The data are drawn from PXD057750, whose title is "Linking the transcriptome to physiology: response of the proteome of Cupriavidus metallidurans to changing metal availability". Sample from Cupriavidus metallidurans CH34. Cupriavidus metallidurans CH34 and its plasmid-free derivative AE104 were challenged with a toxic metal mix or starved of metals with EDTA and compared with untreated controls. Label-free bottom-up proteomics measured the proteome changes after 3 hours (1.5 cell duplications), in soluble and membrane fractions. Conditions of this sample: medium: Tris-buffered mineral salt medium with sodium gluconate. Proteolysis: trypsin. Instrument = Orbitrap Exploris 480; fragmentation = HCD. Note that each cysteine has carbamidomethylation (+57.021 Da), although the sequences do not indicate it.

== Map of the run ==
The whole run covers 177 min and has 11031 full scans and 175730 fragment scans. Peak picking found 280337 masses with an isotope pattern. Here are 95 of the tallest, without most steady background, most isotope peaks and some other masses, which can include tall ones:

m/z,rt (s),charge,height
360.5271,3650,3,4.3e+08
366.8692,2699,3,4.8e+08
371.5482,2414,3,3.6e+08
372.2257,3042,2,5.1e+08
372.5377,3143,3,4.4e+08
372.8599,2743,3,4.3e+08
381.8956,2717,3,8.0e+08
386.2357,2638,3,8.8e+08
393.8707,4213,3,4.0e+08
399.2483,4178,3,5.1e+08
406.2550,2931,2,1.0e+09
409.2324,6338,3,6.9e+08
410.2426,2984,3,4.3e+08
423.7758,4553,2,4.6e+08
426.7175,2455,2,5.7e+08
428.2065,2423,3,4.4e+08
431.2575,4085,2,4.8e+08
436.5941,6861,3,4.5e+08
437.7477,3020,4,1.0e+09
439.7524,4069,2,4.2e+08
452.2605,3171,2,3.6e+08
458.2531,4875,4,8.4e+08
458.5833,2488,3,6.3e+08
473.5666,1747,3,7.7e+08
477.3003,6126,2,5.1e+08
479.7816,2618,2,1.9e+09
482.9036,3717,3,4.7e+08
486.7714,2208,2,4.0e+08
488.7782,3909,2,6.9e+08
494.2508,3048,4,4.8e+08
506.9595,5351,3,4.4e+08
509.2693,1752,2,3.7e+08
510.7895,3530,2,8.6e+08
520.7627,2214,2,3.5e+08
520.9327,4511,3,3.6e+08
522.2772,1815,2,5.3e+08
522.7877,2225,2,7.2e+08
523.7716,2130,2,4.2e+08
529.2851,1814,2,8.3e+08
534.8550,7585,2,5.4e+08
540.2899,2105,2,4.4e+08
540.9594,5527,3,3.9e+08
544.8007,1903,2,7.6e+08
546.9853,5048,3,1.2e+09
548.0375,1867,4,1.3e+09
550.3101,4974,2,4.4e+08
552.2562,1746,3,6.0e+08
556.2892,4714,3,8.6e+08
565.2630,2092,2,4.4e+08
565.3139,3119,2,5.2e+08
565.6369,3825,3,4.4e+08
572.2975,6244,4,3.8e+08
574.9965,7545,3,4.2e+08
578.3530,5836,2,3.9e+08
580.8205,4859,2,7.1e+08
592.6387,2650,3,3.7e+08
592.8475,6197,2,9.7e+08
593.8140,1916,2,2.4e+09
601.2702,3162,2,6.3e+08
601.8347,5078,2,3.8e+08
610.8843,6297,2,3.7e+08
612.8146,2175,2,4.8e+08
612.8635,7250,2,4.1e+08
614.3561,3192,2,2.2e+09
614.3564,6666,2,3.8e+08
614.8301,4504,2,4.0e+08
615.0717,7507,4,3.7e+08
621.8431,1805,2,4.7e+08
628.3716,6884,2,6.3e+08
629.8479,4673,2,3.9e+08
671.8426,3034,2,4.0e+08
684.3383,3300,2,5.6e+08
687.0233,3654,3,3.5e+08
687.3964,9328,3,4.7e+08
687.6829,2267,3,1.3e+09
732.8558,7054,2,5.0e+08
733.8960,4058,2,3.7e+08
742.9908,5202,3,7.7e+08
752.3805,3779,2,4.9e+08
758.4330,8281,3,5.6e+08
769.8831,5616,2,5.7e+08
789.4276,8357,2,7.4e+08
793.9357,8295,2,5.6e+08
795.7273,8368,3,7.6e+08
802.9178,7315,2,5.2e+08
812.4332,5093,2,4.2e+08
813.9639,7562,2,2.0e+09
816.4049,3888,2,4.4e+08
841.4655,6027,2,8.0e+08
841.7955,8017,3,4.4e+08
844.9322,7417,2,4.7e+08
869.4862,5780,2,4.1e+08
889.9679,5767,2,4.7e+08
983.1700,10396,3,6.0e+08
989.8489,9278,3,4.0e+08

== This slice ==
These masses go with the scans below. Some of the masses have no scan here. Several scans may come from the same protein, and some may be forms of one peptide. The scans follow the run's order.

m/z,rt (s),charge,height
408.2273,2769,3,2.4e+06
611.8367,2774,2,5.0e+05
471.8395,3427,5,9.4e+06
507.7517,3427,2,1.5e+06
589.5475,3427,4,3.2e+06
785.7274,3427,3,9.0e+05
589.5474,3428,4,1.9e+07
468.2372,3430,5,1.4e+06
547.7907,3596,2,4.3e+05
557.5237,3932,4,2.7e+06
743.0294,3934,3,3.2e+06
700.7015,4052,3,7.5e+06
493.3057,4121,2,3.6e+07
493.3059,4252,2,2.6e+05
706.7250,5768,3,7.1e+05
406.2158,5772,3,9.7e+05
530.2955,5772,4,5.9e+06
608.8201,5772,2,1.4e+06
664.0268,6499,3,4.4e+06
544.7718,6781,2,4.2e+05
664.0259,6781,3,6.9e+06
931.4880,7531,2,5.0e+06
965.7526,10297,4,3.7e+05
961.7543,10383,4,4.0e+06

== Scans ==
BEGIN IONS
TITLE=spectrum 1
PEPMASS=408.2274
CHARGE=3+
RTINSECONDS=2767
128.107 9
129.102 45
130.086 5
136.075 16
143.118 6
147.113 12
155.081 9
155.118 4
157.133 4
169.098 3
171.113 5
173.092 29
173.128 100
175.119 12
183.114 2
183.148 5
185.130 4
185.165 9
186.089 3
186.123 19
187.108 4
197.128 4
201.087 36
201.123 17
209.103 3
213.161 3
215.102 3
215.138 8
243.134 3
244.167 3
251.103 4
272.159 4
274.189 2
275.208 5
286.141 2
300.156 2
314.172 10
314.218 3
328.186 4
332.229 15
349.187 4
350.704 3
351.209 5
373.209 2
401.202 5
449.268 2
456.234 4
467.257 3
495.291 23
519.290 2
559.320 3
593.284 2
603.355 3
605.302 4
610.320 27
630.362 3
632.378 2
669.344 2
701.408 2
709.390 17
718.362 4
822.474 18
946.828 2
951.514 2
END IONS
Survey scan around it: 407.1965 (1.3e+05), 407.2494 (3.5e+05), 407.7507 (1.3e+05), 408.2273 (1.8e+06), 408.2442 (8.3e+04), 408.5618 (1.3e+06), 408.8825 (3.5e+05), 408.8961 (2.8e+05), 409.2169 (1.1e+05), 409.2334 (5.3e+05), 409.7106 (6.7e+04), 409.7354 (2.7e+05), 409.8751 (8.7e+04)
Proposed peptide: TVAELVDYGKK
Assignment confidence: high
Peak annotations:
* 129.102 = y1-H2O
* 130.086 = y1-NH3
* 136.075 = Y immonium
* 143.118 = int(VA-CO)
* 147.113 = y1
* 171.113 = int(VA)
* 173.092 = int(AE-CO)
* 173.128 = a2
* 183.114 = b2-H2O
* 185.165 = int(LV-CO)
* 186.123 = int(GK)
* 187.108 = int(VD-CO)
* 201.087 = int(AE)
* 201.123 = b2
* 213.161 = int(LV)
* 215.102 = int(VD)
* 215.138 = int(EL-CO)
* 243.134 = int(EL)
* 244.167 = a3
* 272.159 = b3
* 275.208 = y2
* 300.156 = int(VAE)
* 314.172 = int(AEL)
* 314.218 = y3-H2O
* 328.186 = int(LVD)
* 332.229 = y3
* 349.187 = int(YGK)
* 373.209 = a4
* 401.202 = b4
* 467.257 = y8-H2O^2+
* 495.291 = y4
* 610.320 = y5
* 709.390 = y6
* 822.474 = y7
* 951.514 = y8

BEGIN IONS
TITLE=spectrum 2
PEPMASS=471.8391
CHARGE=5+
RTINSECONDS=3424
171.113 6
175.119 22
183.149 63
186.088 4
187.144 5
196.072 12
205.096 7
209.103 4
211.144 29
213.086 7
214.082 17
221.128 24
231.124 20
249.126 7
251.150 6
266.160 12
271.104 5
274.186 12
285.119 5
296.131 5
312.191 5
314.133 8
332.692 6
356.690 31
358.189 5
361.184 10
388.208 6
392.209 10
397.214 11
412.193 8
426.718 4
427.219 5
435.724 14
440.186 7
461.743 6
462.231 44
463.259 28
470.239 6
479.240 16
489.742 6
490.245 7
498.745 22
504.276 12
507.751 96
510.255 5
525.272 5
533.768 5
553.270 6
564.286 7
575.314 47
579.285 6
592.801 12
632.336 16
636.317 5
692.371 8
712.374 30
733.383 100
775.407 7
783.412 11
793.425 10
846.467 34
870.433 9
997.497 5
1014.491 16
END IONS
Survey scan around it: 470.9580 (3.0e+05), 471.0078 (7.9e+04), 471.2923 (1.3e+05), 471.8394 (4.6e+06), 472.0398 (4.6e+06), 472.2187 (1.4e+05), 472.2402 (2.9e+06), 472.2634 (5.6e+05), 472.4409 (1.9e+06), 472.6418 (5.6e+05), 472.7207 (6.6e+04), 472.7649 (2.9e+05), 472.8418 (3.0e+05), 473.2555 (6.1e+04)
Proposed peptide: KHPDTLTFGSSGIGSSAHLTGER
Assignment confidence: high
Peak annotations:
* 171.113 = int(GI)
* 175.119 = y1
* 205.096 = int(FG)
* 209.103 = int(AH)
* 213.086 = int(PD)
* 251.150 = int(HL)
* 266.160 = b2
* 314.133 = int(PDT)
* 356.690 = y6^2+
* 361.184 = y3
* 388.208 = b7-H2O^2+
* 392.209 = y7^2+
* 397.214 = b7^2+
* 426.718 = y8-H2O^2+
* 427.219 = y8-NH3^2+
* 435.724 = y8^2+
* 461.743 = b8-H2O^2+
* 462.231 = y4
* 470.239 = y9-H2O^2+
* 479.240 = y9^2+
* 490.245 = b9-H2O^2+
* 498.745 = y10-H2O^2+
* 507.751 = y10^2+
* 533.768 = b10-H2O^2+
* 564.286 = y11^2+
* 575.314 = y5
* 579.285 = b5
* 592.801 = y12^2+
* 636.317 = y13^2+
* 692.371 = b6
* 712.374 = y6
* 775.407 = b7-H2O
* 783.412 = y7
* 793.425 = b7
* 870.433 = y8
* 997.497 = b9
* 1014.491 = y10

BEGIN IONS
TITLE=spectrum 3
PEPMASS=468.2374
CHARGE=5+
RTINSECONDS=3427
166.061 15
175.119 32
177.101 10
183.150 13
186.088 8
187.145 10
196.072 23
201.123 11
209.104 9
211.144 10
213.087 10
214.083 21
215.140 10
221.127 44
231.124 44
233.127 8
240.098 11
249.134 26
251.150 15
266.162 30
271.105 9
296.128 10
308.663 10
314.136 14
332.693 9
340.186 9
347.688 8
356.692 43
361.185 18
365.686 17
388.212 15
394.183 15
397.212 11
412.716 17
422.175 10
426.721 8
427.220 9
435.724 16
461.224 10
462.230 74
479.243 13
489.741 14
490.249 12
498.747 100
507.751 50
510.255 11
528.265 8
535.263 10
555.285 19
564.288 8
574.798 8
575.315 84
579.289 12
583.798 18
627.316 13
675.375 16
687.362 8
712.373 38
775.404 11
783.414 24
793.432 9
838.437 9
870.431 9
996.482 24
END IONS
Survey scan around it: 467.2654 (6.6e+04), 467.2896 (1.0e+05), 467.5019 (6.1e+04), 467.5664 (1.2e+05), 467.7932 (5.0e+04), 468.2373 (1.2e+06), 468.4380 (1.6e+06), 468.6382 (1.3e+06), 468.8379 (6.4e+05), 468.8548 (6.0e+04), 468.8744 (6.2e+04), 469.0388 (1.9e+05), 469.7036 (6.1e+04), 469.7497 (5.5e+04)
Proposed peptide: unidentified

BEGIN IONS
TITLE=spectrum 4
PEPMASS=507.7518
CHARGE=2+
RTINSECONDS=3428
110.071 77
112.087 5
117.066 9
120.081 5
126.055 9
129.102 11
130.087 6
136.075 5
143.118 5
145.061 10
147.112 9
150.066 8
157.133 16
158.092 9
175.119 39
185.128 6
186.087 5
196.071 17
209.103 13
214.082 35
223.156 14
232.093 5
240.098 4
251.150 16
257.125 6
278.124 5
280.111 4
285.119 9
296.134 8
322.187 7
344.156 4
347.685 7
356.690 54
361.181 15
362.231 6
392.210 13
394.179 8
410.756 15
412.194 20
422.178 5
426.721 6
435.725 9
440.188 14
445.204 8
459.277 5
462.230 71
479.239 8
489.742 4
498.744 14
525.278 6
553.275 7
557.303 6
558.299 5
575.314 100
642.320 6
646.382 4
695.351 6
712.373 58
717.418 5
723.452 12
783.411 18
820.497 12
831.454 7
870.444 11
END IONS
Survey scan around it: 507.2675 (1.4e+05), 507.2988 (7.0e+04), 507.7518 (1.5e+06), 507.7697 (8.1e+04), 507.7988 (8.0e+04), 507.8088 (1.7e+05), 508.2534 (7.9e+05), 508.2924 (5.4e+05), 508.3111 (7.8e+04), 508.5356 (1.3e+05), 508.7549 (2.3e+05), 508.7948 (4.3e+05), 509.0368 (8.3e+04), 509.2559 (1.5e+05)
Compared with scan 2, the neutral mass is about 1340.67 Da lighter. The two peak together, so the shorter may have broken off the longer in the ion source. Recurring here: scan 2's y5, y6, y6^2+, y7, y7^2+, y8, y8^2+ and y9^2+.
Proposed peptide: GSSAHLTGER
Assignment confidence: high
Peak annotations:
* 110.071 = H immonium
* 112.087 = R-NH3 immonium
* 117.066 = a2
* 145.061 = b2
* 158.092 = y1-NH3
* 175.119 = y1
* 209.103 = int(AH)
* 214.082 = b3-H2O
* 223.156 = int(HL-CO)
* 232.093 = b3
* 251.150 = int(HL)
* 278.124 = int(SAH-H2O)
* 285.119 = b4-H2O
* 296.134 = int(SAH)
* 322.187 = int(AHL)
* 344.156 = y3-NH3
* 347.685 = y6-H2O^2+
* 356.690 = y6^2+
* 361.181 = y3
* 392.210 = y7^2+
* 412.194 = a5
* 422.178 = b5-H2O
* 426.721 = y8-H2O^2+
* 435.725 = y8^2+
* 440.188 = b5
* 445.204 = y4-NH3
* 462.230 = y4
* 479.239 = y9^2+
* 498.744 = prec-H2O^2+
* 525.278 = a6
* 553.275 = b6
* 557.303 = y5-H2O
* 575.314 = y5
* 695.351 = y6-NH3
* 712.373 = y6
* 783.411 = y7
* 870.444 = y8

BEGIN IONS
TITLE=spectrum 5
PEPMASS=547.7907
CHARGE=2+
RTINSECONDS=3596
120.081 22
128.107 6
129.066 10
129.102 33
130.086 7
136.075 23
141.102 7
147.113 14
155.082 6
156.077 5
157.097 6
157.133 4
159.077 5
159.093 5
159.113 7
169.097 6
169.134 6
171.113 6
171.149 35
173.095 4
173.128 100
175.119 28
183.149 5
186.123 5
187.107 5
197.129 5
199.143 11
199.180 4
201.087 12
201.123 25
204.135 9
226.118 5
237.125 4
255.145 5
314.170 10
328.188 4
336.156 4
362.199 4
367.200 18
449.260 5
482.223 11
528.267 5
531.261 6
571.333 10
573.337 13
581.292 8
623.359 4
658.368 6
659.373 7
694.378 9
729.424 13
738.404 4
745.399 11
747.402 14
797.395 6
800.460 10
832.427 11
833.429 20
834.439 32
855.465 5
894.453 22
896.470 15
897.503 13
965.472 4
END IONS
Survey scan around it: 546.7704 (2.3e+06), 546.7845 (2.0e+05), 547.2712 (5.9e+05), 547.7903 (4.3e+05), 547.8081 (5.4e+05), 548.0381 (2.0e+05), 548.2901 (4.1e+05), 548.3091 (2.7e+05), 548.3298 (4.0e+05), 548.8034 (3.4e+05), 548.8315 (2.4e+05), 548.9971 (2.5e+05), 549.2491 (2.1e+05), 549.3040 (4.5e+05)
Compared with scan 1, the neutral mass is about 128.09 Da lighter. The peaks in common include that scan's b2 and y1. Moved by the same mass: that scan's y3 to 204.135 (y2 here), y4 to 367.200 (y3 here), y5 to 482.223 (y4 here), y6 to 581.292 (y5 here), y7 to 694.378 (y6 here).
Proposed peptide: TVAELVDYGK
Assignment confidence: high
Peak annotations:
* 129.102 = y1-H2O
* 130.086 = y1-NH3
* 136.075 = Y immonium
* 147.113 = y1
* 173.128 = a2
* 186.123 = y2-H2O
* 187.107 = y2-NH3
* 201.123 = b2
* 204.135 = y2
* 314.170 = int(AEL)
* 328.188 = int(LVD)
* 367.200 = y3
* 482.223 = y4
* 581.292 = y5
* 694.378 = y6
* 894.453 = y8
Likely co-fragmented peptide: AGMSSSPLWR [z=2] - b2 129.066, y1 175.119, y4 571.333, y5 658.368, y6 745.399, y7 832.427

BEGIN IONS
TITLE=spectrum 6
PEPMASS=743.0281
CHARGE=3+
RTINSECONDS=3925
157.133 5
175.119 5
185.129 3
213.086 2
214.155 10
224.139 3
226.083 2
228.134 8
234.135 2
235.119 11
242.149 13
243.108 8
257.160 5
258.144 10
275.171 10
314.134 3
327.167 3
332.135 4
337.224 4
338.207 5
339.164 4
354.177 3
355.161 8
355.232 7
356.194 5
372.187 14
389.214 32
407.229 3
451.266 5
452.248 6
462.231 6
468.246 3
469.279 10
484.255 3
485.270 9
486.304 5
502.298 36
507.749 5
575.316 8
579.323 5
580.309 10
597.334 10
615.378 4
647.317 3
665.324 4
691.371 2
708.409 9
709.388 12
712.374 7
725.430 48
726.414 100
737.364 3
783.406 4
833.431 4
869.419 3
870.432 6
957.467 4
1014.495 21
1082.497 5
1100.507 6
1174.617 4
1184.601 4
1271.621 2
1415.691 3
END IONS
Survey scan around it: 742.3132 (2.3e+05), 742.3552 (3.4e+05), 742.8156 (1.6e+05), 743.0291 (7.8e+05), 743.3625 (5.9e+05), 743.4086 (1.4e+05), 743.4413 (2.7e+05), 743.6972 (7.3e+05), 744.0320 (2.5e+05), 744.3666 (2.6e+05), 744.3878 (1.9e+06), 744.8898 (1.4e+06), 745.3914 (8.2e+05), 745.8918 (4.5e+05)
Against scan 2, this peptide measures about 128.10 Da lighter. Shared peaks include that scan's y1, y4, y5, y6, y7, y8, y10 and y10^2+. Moved by the same mass: scan 2's b7 to 665.324 (b6 here), b9 to 869.419 (b8 here).
Proposed peptide: HPDTLTFGSSGIGSSAHLTGER
Assignment confidence: high
Peak annotations:
* 175.119 = y1
* 235.119 = b2
* 332.135 = b3-H2O
* 462.231 = y4
* 507.749 = y10^2+
* 575.316 = y5
* 647.317 = b6-H2O
* 665.324 = b6
* 712.374 = y6
* 737.364 = prec-NH3^3+
* 783.406 = y7
* 869.419 = b8
* 870.432 = y8
* 957.467 = y9
* 1014.495 = y10
* 1082.497 = b11-H2O
* 1100.507 = b11
* 1184.601 = y12
* 1271.621 = y13
* 1415.691 = y15

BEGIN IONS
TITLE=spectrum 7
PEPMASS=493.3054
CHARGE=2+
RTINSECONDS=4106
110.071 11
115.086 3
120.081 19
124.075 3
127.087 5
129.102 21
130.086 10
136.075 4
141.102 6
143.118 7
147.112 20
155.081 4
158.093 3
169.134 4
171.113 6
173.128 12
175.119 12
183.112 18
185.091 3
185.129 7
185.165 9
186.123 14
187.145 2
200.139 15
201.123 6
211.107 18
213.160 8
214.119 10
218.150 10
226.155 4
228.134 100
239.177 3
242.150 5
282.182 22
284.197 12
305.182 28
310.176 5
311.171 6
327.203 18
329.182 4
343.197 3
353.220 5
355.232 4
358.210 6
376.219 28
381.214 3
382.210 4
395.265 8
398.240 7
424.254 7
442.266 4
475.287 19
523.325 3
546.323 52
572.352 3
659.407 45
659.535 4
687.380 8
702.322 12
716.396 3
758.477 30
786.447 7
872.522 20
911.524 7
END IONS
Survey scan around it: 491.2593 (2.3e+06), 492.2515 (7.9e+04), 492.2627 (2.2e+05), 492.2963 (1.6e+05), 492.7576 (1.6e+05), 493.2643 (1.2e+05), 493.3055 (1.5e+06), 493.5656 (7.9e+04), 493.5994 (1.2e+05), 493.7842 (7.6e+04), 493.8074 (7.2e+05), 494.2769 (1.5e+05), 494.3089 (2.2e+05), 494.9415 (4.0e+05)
Proposed peptide: INVLAVASAK
Assignment confidence: high
Peak annotations:
* 129.102 = y1-H2O
* 130.086 = y1-NH3
* 143.118 = int(AV-CO)
* 147.112 = y1
* 171.113 = int(AV)
* 185.129 = int(LA)
* 185.165 = int(VL-CO)
* 186.123 = int(NV-CO)
* 200.139 = a2
* 201.123 = y2-NH3
* 211.107 = b2-NH3
* 213.160 = int(VL)
* 214.119 = int(NV)
* 218.150 = y2
* 228.134 = b2
* 242.150 = int(AVA)
* 284.197 = int(VLA)
* 305.182 = y3
* 310.176 = b3-NH3
* 327.203 = b3
* 329.182 = int(AVAS)
* 355.232 = int(LAVA)
* 358.210 = y4-H2O
* 376.219 = y4
* 398.240 = int(NVLA)
* 475.287 = y5
* 546.323 = y6
* 659.407 = y7
* 758.477 = y8
* 872.522 = y9

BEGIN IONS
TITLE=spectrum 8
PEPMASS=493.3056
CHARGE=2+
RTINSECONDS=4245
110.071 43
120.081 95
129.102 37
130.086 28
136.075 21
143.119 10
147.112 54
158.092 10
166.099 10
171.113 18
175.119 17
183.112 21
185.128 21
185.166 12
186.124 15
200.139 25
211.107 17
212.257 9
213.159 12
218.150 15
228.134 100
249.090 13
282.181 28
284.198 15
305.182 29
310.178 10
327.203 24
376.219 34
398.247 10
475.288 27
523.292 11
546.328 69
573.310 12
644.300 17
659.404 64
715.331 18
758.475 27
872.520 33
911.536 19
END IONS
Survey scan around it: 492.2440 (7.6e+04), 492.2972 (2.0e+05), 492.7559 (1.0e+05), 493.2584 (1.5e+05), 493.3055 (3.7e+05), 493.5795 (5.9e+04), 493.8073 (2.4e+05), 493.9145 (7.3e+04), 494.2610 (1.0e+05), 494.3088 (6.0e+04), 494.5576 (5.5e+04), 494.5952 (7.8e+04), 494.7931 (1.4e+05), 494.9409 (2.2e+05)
The same precursor as scan 7, but 2 min later. Recurring here: scan 7's y2, y3, y4, y5, y6, y7, y8 and y9.
Proposed peptide: INVLAVASAK
Assignment confidence: high
Peak annotations:
* 129.102 = y1-H2O
* 130.086 = y1-NH3
* 143.119 = int(AV-CO)
* 147.112 = y1
* 171.113 = int(AV)
* 185.128 = int(LA)
* 185.166 = int(VL-CO)
* 200.139 = a2
* 211.107 = b2-NH3
* 213.159 = int(VL)
* 218.150 = y2
* 228.134 = b2
* 284.198 = int(VLA)
* 305.182 = y3
* 310.178 = b3-NH3
* 327.203 = b3
* 376.219 = y4
* 475.288 = y5
* 546.328 = y6
* 659.404 = y7
* 758.475 = y8
* 872.520 = y9

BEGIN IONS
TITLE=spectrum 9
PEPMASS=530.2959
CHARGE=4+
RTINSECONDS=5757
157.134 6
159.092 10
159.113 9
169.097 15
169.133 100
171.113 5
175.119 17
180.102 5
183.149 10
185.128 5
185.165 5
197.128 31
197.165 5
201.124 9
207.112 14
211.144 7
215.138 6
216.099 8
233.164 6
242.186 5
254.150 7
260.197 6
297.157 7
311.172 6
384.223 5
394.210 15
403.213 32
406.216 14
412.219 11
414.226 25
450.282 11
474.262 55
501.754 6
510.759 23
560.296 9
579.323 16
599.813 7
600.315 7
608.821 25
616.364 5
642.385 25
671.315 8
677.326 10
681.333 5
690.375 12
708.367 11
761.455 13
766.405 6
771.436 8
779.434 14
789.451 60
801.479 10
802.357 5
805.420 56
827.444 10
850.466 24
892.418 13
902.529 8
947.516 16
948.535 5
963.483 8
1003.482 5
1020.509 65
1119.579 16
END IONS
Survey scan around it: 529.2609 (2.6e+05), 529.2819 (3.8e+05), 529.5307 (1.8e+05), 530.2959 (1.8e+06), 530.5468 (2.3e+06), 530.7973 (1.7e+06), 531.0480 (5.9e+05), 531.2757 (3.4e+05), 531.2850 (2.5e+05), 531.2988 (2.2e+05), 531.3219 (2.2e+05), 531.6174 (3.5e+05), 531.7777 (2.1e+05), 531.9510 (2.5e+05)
Proposed peptide: KLTELGFIPVGGTPEEFRK
Assignment confidence: high
Peak annotations:
* 169.133 = int(PV-CO)
* 171.113 = int(LG)
* 183.149 = int(IP-CO)
* 197.128 = int(PV)
* 211.144 = int(IP)
* 215.138 = int(LT)
* 216.099 = int(GGT)
* 242.186 = b2
* 254.150 = int(PVG)
* 311.172 = int(PVGG)
* 394.210 = y6-H2O^2+
* 403.213 = y6^2+
* 406.216 = y11^3+
* 412.219 = int(PVGGT)
* 450.282 = y3
* 501.754 = y9-H2O^2+
* 510.759 = y9^2+
* 560.296 = y10^2+
* 579.323 = y4
* 599.813 = y11-H2O^2+
* 600.315 = y11-H2O^2+ isotope
* 608.821 = y11^2+
* 642.385 = b6
* 708.367 = y5
* 761.455 = a7
* 771.436 = b7-H2O
* 789.451 = b7
* 805.420 = y6
* 902.529 = b8
* 963.483 = y8
* 1003.482 = y9-NH3
* 1020.509 = y9
* 1119.579 = y10

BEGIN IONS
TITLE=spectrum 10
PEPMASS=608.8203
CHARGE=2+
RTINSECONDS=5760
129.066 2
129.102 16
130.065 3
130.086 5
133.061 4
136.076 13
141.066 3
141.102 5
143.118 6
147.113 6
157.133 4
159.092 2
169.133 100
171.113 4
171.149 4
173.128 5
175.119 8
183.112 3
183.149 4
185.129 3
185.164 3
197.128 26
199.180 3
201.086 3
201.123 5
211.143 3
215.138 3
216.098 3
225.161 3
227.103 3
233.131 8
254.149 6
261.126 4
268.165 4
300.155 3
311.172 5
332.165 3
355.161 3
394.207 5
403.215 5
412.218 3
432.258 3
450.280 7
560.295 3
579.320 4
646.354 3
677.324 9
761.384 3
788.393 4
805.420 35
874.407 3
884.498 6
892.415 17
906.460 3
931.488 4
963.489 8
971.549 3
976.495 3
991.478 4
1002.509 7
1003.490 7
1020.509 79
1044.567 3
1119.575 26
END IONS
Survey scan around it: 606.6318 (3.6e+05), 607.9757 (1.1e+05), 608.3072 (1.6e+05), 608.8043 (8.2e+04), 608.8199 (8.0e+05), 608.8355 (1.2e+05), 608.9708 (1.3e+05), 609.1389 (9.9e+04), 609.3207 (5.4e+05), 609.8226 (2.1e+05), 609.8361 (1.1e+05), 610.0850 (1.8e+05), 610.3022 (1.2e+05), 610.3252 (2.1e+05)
Against scan 9, the neutral mass is about 901.53 Da lighter. The two peak together, so the shorter may have broken off the longer in the ion source. Recurring here: that scan's y3, y4, y6, y6^2+, y8, y9, y10 and y10^2+.
Proposed peptide: PVGGTPEEFRK
Assignment confidence: high
Peak annotations:
* 129.102 = y1-H2O
* 130.086 = y1-NH3
* 147.113 = y1
* 169.133 = a2
* 197.128 = b2
* 216.098 = int(GGT)
* 227.103 = int(PE)
* 254.149 = b3
* 311.172 = b4
* 394.207 = b5-H2O
* 403.215 = y6^2+
* 412.218 = b5
* 450.280 = y3
* 560.295 = y10^2+
* 579.320 = y4
* 788.393 = y6-NH3
* 805.420 = y6
* 906.460 = y7
* 963.489 = y8
* 1002.509 = y9-H2O
* 1003.490 = y9-NH3
* 1020.509 = y9
* 1119.575 = y10

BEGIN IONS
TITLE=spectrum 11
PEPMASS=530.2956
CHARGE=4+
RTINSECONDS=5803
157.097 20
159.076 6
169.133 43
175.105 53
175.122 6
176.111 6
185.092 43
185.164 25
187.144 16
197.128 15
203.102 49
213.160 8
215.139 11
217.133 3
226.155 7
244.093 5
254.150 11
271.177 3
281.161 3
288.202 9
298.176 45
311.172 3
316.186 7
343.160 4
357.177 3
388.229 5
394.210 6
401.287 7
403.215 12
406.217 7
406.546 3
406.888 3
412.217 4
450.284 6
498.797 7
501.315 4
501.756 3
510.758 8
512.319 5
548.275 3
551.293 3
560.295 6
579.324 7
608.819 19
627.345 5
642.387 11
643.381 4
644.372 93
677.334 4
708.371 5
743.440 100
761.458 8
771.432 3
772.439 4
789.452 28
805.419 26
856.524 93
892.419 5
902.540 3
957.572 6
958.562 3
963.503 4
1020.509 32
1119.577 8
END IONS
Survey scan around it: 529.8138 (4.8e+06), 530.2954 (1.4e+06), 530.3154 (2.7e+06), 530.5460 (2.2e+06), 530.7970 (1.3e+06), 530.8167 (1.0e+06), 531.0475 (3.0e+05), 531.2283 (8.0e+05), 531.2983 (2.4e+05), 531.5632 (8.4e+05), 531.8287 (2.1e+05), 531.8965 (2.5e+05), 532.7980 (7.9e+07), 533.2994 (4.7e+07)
Same precursor as scan 9. Recurring here: that scan's y6^2+, y8, y9, y9^2+, y10, y10^2+, y11^2+ and y11^3+.
Proposed peptide: KLTELGFIPVGGTPEEFRK
Assignment confidence: high
Peak annotations:
* 217.133 = y3-NH3^2+
* 254.150 = int(PVG)
* 281.161 = y4-H2O^2+
* 311.172 = int(PVGG)
* 394.210 = y6-H2O^2+
* 403.215 = y6^2+
* 406.217 = y11^3+
* 412.217 = int(PVGGT)
* 450.284 = y3
* 501.756 = y9-H2O^2+
* 510.758 = y9^2+
* 551.293 = y10-H2O^2+
* 560.295 = y10^2+
* 579.324 = y4
* 608.819 = y11^2+
* 642.387 = b6
* 708.371 = y5
* 761.458 = a7
* 771.432 = b7-H2O
* 772.439 = b7-NH3
* 789.452 = b7
* 805.419 = y6
* 902.540 = b8
* 963.503 = y8
* 1020.509 = y9
* 1119.577 = y10
Likely co-fragmented peptide: TTLVDQLLR [z=2] - b2 203.102, y2 288.202, b3 316.186, y3 401.287, y5 644.372, y6 743.440, y7 856.524, y8 957.572

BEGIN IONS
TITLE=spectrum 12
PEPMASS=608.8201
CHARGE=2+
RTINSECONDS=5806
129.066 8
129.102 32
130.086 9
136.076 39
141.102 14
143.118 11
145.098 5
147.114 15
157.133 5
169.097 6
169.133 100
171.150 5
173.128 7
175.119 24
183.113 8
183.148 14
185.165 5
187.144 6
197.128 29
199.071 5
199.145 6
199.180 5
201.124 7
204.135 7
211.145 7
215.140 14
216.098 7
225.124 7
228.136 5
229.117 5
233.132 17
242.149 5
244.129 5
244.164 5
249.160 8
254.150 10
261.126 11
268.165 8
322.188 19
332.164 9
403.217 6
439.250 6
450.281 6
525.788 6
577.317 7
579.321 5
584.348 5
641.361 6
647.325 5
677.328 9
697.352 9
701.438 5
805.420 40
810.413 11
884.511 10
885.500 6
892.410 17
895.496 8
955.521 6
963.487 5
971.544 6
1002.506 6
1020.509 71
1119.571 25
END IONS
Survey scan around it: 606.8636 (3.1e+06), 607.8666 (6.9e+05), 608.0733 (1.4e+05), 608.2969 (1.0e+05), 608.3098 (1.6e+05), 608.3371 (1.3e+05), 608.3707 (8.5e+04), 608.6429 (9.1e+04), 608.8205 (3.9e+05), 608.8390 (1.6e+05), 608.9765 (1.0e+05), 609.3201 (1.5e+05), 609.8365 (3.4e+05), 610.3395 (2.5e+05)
The same precursor as scan 10. Shared peaks include scan 10's y1, y3, y4, y6, y6^2+, y8, y9 and y10.
Proposed peptide: PVGGTPEEFRK
Assignment confidence: high
Peak annotations:
* 129.102 = y1-H2O
* 130.086 = y1-NH3
* 147.114 = y1
* 169.133 = a2
* 197.128 = b2
* 216.098 = int(GGT)
* 254.150 = b3
* 403.217 = y6^2+
* 450.281 = y3
* 579.321 = y4
* 805.420 = y6
* 963.487 = y8
* 1002.506 = y9-H2O
* 1020.509 = y9
* 1119.571 = y10

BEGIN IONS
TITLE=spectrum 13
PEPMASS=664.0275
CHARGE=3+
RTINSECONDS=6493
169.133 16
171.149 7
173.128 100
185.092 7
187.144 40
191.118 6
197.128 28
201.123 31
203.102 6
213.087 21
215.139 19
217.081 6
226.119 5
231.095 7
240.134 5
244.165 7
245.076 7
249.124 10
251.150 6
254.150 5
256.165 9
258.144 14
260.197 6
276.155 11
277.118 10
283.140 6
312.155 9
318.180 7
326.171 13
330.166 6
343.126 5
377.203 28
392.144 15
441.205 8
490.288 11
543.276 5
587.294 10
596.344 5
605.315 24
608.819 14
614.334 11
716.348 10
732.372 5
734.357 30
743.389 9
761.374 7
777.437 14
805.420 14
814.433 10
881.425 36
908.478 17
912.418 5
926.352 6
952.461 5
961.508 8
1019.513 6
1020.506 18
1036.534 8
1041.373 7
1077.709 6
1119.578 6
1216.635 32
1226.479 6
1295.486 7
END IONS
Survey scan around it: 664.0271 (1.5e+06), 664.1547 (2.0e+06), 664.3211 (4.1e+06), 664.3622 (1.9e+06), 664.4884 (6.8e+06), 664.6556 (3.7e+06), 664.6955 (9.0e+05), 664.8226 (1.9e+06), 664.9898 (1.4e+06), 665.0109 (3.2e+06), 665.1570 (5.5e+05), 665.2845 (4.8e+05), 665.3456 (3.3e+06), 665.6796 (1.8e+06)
Relative to scan 11, the neutral mass is about 128.09 Da lighter. Recurring here: that scan's y6, y9, y10 and y11^2+.
Proposed peptide: LTELGFIPVGGTPEEFRK
Assignment confidence: fairly high
Peak annotations:
* 187.144 = a2
* 197.128 = b2-H2O
* 215.139 = b2
* 254.150 = int(PVG)
* 318.180 = int(LGF)
* 326.171 = b3-H2O
* 608.819 = y11^2+
* 805.420 = y6
* 1020.506 = y9
* 1119.578 = y10
* 1216.635 = y11

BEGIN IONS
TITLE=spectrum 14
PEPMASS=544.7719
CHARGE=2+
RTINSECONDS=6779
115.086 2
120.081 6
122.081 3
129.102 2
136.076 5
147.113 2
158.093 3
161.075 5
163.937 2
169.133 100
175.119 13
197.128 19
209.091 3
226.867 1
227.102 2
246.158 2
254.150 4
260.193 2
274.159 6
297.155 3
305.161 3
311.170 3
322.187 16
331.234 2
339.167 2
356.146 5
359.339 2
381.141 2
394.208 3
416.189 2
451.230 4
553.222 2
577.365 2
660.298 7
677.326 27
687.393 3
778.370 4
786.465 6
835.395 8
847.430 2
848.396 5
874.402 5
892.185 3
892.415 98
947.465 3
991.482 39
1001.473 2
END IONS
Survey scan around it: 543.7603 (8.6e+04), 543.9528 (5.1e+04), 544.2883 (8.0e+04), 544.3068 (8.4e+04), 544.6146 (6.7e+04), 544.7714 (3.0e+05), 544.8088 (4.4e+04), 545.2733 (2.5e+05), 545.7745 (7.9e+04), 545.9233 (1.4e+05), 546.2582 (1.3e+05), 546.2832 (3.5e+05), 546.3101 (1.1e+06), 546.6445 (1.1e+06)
Against scan 12, this peptide measures about 128.10 Da lighter. Recurring here: that scan's b2 and b3. Shifted by that mass, divided by the ion's charge: scan 12's y3 to 322.187 (y2 here), y4 to 451.230 (y3 here), y6 to 677.326 (y5 here), y6^2+ to 339.167 (y5^2+ here), y8 to 835.395 (y7 here).
Proposed peptide: PVGGTPEEFR
Assignment confidence: high
Peak annotations:
* 120.081 = F immonium
* 158.093 = y1-NH3
* 169.133 = a2
* 175.119 = y1
* 197.128 = b2
* 209.091 = int(PE-H2O)
* 227.102 = int(PE)
* 254.150 = b3
* 305.161 = y2-NH3
* 311.170 = b4
* 322.187 = y2
* 339.167 = y5^2+
* 356.146 = int(PEE)
* 394.208 = b5-H2O
* 451.230 = y3
* 660.298 = y5-NH3
* 677.326 = y5
* 778.370 = y6
* 835.395 = y7
* 874.402 = y8-H2O
* 892.415 = y8
* 991.482 = y9

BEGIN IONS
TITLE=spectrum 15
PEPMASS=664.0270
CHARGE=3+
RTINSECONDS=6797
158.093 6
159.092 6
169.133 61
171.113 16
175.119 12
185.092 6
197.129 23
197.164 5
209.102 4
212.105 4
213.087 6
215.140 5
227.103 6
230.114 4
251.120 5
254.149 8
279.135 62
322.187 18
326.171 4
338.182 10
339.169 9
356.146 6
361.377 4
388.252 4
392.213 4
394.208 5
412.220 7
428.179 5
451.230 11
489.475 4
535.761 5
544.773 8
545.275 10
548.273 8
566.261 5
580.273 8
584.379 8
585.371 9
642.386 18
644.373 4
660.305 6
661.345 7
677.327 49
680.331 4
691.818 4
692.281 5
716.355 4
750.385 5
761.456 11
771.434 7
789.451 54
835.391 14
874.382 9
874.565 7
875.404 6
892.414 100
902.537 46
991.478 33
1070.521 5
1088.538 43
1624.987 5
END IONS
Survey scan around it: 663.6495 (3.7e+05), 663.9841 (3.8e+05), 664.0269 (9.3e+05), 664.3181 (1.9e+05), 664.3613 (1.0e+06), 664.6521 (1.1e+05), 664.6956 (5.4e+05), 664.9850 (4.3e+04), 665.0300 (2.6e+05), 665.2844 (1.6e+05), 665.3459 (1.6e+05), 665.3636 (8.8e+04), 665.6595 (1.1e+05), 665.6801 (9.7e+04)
Relative to scan 11, this peptide measures about 128.09 Da lighter. The peaks in common include scan 11's b6, b7 and b8. Shifted by that mass, divided by the ion's charge: that scan's y3 to 322.187 (y2 here), y4 to 451.230 (y3 here), y5 to 580.273 (y4 here), y6 to 677.327 (y5 here), y6^2+ to 339.169 (y5^2+ here).
Proposed peptide: KLTELGFIPVGGTPEEFR
Assignment confidence: high
Peak annotations:
* 158.093 = y1-NH3
* 169.133 = int(PV-CO)
* 171.113 = int(LG)
* 175.119 = y1
* 197.129 = int(PV)
* 215.140 = int(LT)
* 227.103 = int(PE)
* 254.149 = int(PVG)
* 322.187 = y2
* 339.169 = y5^2+
* 356.146 = int(PEE)
* 412.220 = int(PVGGT)
* 451.230 = y3
* 544.773 = y10^2+
* 545.275 = y10^2+ isotope
* 580.273 = y4
* 642.386 = b6
* 660.305 = y5-NH3
* 677.327 = y5
* 761.456 = a7
* 771.434 = b7-H2O
* 789.451 = b7
* 835.391 = y7
* 892.414 = y8
* 902.537 = b8
* 991.478 = y9
* 1070.521 = y10-H2O
* 1088.538 = y10

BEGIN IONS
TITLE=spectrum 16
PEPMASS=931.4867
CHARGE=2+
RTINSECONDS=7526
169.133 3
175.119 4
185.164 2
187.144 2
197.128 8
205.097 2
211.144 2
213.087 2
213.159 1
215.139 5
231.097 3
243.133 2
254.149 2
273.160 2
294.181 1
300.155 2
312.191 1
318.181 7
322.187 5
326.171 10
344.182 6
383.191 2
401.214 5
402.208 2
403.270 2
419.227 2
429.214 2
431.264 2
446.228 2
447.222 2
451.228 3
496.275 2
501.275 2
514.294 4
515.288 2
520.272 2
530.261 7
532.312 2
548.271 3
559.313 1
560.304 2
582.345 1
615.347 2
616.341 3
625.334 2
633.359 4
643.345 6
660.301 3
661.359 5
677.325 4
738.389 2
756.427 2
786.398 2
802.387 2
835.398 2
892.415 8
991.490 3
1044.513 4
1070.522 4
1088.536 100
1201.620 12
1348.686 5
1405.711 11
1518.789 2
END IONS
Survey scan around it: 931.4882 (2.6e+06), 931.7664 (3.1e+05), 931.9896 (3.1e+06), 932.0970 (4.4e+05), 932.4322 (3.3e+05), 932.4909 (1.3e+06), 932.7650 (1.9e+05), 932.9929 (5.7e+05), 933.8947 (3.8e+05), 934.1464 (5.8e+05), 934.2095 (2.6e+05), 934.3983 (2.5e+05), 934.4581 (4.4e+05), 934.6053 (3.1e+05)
Against scan 15, the neutral mass is about 128.10 Da lighter. Shared peaks include that scan's y1, y2, y3, y5, y7, y8, y9 and y10. Moved by the same mass: that scan's b6 to 514.294 (b5 here), b7 to 661.359 (b6 here).
Proposed peptide: LTELGFIPVGGTPEEFR
Assignment confidence: high
Peak annotations:
* 175.119 = y1
* 187.144 = a2
* 197.128 = b2-H2O
* 205.097 = int(GF)
* 211.144 = int(IP)
* 213.087 = int(TE-H2O)
* 215.139 = b2
* 231.097 = int(TE)
* 243.133 = int(EL)
* 254.149 = int(PVG)
* 300.155 = int(ELG)
* 318.181 = int(LGF)
* 322.187 = y2
* 326.171 = b3-H2O
* 344.182 = b3
* 431.264 = int(LGFI)
* 447.222 = int(ELGF)
* 451.228 = y3
* 496.275 = b5-H2O
* 514.294 = b5
* 633.359 = a6
* 643.345 = b6-H2O
* 660.301 = y5-NH3
* 661.359 = b6
* 677.325 = y5
* 756.427 = b7-H2O
* 835.398 = y7
* 892.415 = y8
* 991.490 = y9
* 1070.522 = y10-H2O
* 1088.536 = y10
* 1201.620 = y11
* 1348.686 = y12
* 1405.711 = y13
* 1518.789 = y14

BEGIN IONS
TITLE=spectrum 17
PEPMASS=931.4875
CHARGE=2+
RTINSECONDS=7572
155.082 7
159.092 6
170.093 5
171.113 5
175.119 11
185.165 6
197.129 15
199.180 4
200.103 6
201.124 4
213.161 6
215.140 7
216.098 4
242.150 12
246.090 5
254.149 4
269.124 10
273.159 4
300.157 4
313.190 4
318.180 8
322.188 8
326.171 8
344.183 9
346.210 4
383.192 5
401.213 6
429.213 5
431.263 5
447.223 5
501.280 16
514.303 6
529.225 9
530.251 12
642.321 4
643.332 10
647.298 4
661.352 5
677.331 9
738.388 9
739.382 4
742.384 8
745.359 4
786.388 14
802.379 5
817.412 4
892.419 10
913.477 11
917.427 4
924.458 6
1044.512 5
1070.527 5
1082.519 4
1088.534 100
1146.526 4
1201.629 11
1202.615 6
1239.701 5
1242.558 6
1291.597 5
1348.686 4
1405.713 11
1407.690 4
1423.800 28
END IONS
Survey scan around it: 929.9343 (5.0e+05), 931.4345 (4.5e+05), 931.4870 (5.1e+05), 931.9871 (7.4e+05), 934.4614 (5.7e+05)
Same precursor as scan 16. The peaks in common include scan 16's y1, y2, y5, y8, y10, y11, y12 and y13.
Proposed peptide: LTELGFIPVGGTPEEFR
Assignment confidence: high
Peak annotations:
* 171.113 = int(LG)
* 175.119 = y1
* 197.129 = b2-H2O
* 215.140 = b2
* 216.098 = int(GGT)
* 254.149 = int(PVG)
* 300.157 = int(ELG)
* 318.180 = int(LGF)
* 322.188 = y2
* 326.171 = b3-H2O
* 344.183 = b3
* 431.263 = int(LGFI)
* 447.223 = int(ELGF)
* 661.352 = b6
* 677.331 = y5
* 892.419 = y8
* 1070.527 = y10-H2O
* 1088.534 = y10
* 1201.629 = y11
* 1348.686 = y12
* 1405.713 = y13

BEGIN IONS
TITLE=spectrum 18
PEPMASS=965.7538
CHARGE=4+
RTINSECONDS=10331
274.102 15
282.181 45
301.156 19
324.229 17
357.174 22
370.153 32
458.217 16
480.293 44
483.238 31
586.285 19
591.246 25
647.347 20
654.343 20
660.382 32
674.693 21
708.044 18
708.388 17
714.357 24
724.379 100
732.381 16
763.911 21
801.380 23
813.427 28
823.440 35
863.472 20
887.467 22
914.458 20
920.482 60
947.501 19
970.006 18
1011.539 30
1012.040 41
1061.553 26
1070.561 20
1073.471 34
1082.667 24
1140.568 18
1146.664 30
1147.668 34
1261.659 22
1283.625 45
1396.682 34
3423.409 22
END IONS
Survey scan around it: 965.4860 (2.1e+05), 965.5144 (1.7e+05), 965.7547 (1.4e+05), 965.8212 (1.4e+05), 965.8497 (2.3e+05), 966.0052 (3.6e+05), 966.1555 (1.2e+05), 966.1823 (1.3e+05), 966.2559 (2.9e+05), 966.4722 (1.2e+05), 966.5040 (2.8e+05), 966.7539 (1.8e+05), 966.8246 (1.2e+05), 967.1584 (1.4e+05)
Proposed peptide: MTHIPYN(+0.98)GSAPILPALVSGEISMAFDPLLVPM(+15.99)PHVK
Assignment confidence: medium
Peak annotations:
* 274.102 = int(SGE)
* 282.181 = int(API)
* 324.229 = int(PIL)
* 370.153 = b3
* 480.293 = y4
* 483.238 = b4
* 647.347 = y17^3+
* 660.382 = y6-CH4SO
* 724.379 = y6
* 823.440 = y7
* 1073.471 = b10
* 1082.667 = y10-CH4SO
* 1146.664 = y10
* 1147.668 = y10 isotope
* 1283.625 = b12
* 1396.682 = b13

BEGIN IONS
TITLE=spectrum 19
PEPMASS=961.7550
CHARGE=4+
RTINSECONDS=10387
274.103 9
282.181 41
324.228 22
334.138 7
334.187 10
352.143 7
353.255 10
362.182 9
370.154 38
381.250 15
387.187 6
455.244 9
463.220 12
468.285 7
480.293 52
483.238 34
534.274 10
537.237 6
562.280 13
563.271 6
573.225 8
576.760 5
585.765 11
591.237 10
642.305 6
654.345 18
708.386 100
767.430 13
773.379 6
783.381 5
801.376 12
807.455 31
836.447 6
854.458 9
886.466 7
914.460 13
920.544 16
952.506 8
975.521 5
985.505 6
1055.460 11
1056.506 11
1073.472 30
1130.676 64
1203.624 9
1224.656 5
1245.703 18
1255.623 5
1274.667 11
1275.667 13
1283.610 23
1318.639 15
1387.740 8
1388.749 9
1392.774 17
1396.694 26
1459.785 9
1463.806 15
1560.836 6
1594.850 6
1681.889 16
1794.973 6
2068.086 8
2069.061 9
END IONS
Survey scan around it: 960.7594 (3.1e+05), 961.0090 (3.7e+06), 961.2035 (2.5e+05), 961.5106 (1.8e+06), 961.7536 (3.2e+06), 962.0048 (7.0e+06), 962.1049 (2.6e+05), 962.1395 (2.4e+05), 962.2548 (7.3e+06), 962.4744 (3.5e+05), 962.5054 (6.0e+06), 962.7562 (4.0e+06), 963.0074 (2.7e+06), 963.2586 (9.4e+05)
Proposed peptide: MTHIPYN(+0.98)GSAPILPALVSGEISMAFDPLLVPMPHVK
Assignment confidence: fairly high
Peak annotations:
* 274.103 = int(SGE)
* 282.181 = int(API)
* 324.228 = int(PIL)
* 334.138 = int(AFD)
* 334.187 = int(PHV)
* 352.143 = b3-H2O
* 370.154 = b3
* 381.250 = int(PALV)
* 387.187 = int(SGEI)
* 455.244 = a4
* 468.285 = int(PALVS)
* 480.293 = y4
* 483.238 = b4
* 537.237 = b10^2+
* 562.280 = b5-H2O
* 576.760 = b11-H2O^2+
* 585.765 = b11^2+
* 591.237 = int(PYN(+0.98)GSA)
* 642.305 = b12^2+
* 708.386 = y6
* 807.455 = y7
* 920.544 = y8
* 1055.460 = b10-H2O
* 1073.472 = b10
* 1130.676 = y10
* 1224.656 = y23^2+
* 1245.703 = y11
* 1255.623 = a12
* 1283.610 = b12
* 1392.774 = y12
* 1396.694 = b13
* 1463.806 = y13
* 1594.850 = y14
* 1681.889 = y15
* 1794.973 = y16

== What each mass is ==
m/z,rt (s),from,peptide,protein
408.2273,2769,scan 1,TVAELVDYGKK,bug
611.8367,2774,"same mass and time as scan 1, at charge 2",TVAELVDYGKK,bug
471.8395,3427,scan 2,KHPDTLTFGSSGIGSSAHLTGER,bug
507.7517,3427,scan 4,GSSAHLTGER,bug
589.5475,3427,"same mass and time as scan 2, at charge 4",KHPDTLTFGSSGIGSSAHLTGER,bug
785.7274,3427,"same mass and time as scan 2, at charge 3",KHPDTLTFGSSGIGSSAHLTGER,bug
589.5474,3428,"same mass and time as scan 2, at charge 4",KHPDTLTFGSSGIGSSAHLTGER,bug
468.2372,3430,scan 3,unknown,-
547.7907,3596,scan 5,TVAELVDYGK,bug
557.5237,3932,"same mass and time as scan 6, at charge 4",HPDTLTFGSSGIGSSAHLTGER,bug
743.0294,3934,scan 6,HPDTLTFGSSGIGSSAHLTGER,bug
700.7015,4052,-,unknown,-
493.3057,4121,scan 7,INVLAVASAK,bug
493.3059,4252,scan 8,INVLAVASAK,bug
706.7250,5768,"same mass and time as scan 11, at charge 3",KLTELGFIPVGGTPEEFRK,bug
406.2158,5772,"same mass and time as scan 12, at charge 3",PVGGTPEEFRK,bug
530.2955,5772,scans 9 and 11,KLTELGFIPVGGTPEEFRK,bug
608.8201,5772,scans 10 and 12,PVGGTPEEFRK,bug
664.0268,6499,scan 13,LTELGFIPVGGTPEEFRK,bug
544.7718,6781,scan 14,PVGGTPEEFR,bug
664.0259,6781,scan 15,KLTELGFIPVGGTPEEFR,bug
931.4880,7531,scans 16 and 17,LTELGFIPVGGTPEEFR,bug
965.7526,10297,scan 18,MTHIPYN(+0.98)GSAPILPALVSGEISMAFDPLLVPM(+15.99)PHVK (uncertain),"bug, if the peptide is right"
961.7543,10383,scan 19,MTHIPYN(+0.98)GSAPILPALVSGEISMAFDPLLVPMPHVK,bug

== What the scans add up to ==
- Scans 1, 2, 4, 5, 6, 7, 8, 9, 10, 11, 12, 13, 14, 15, 16, 17 and 19: 13 peptides of Extra-cytoplasmic Solute Receptor (bug, Q1LGY3). These scans cover residues 160-192, 201-236, 240-249 and 306-324 of its 345 residues. Scan 18 may belong here too.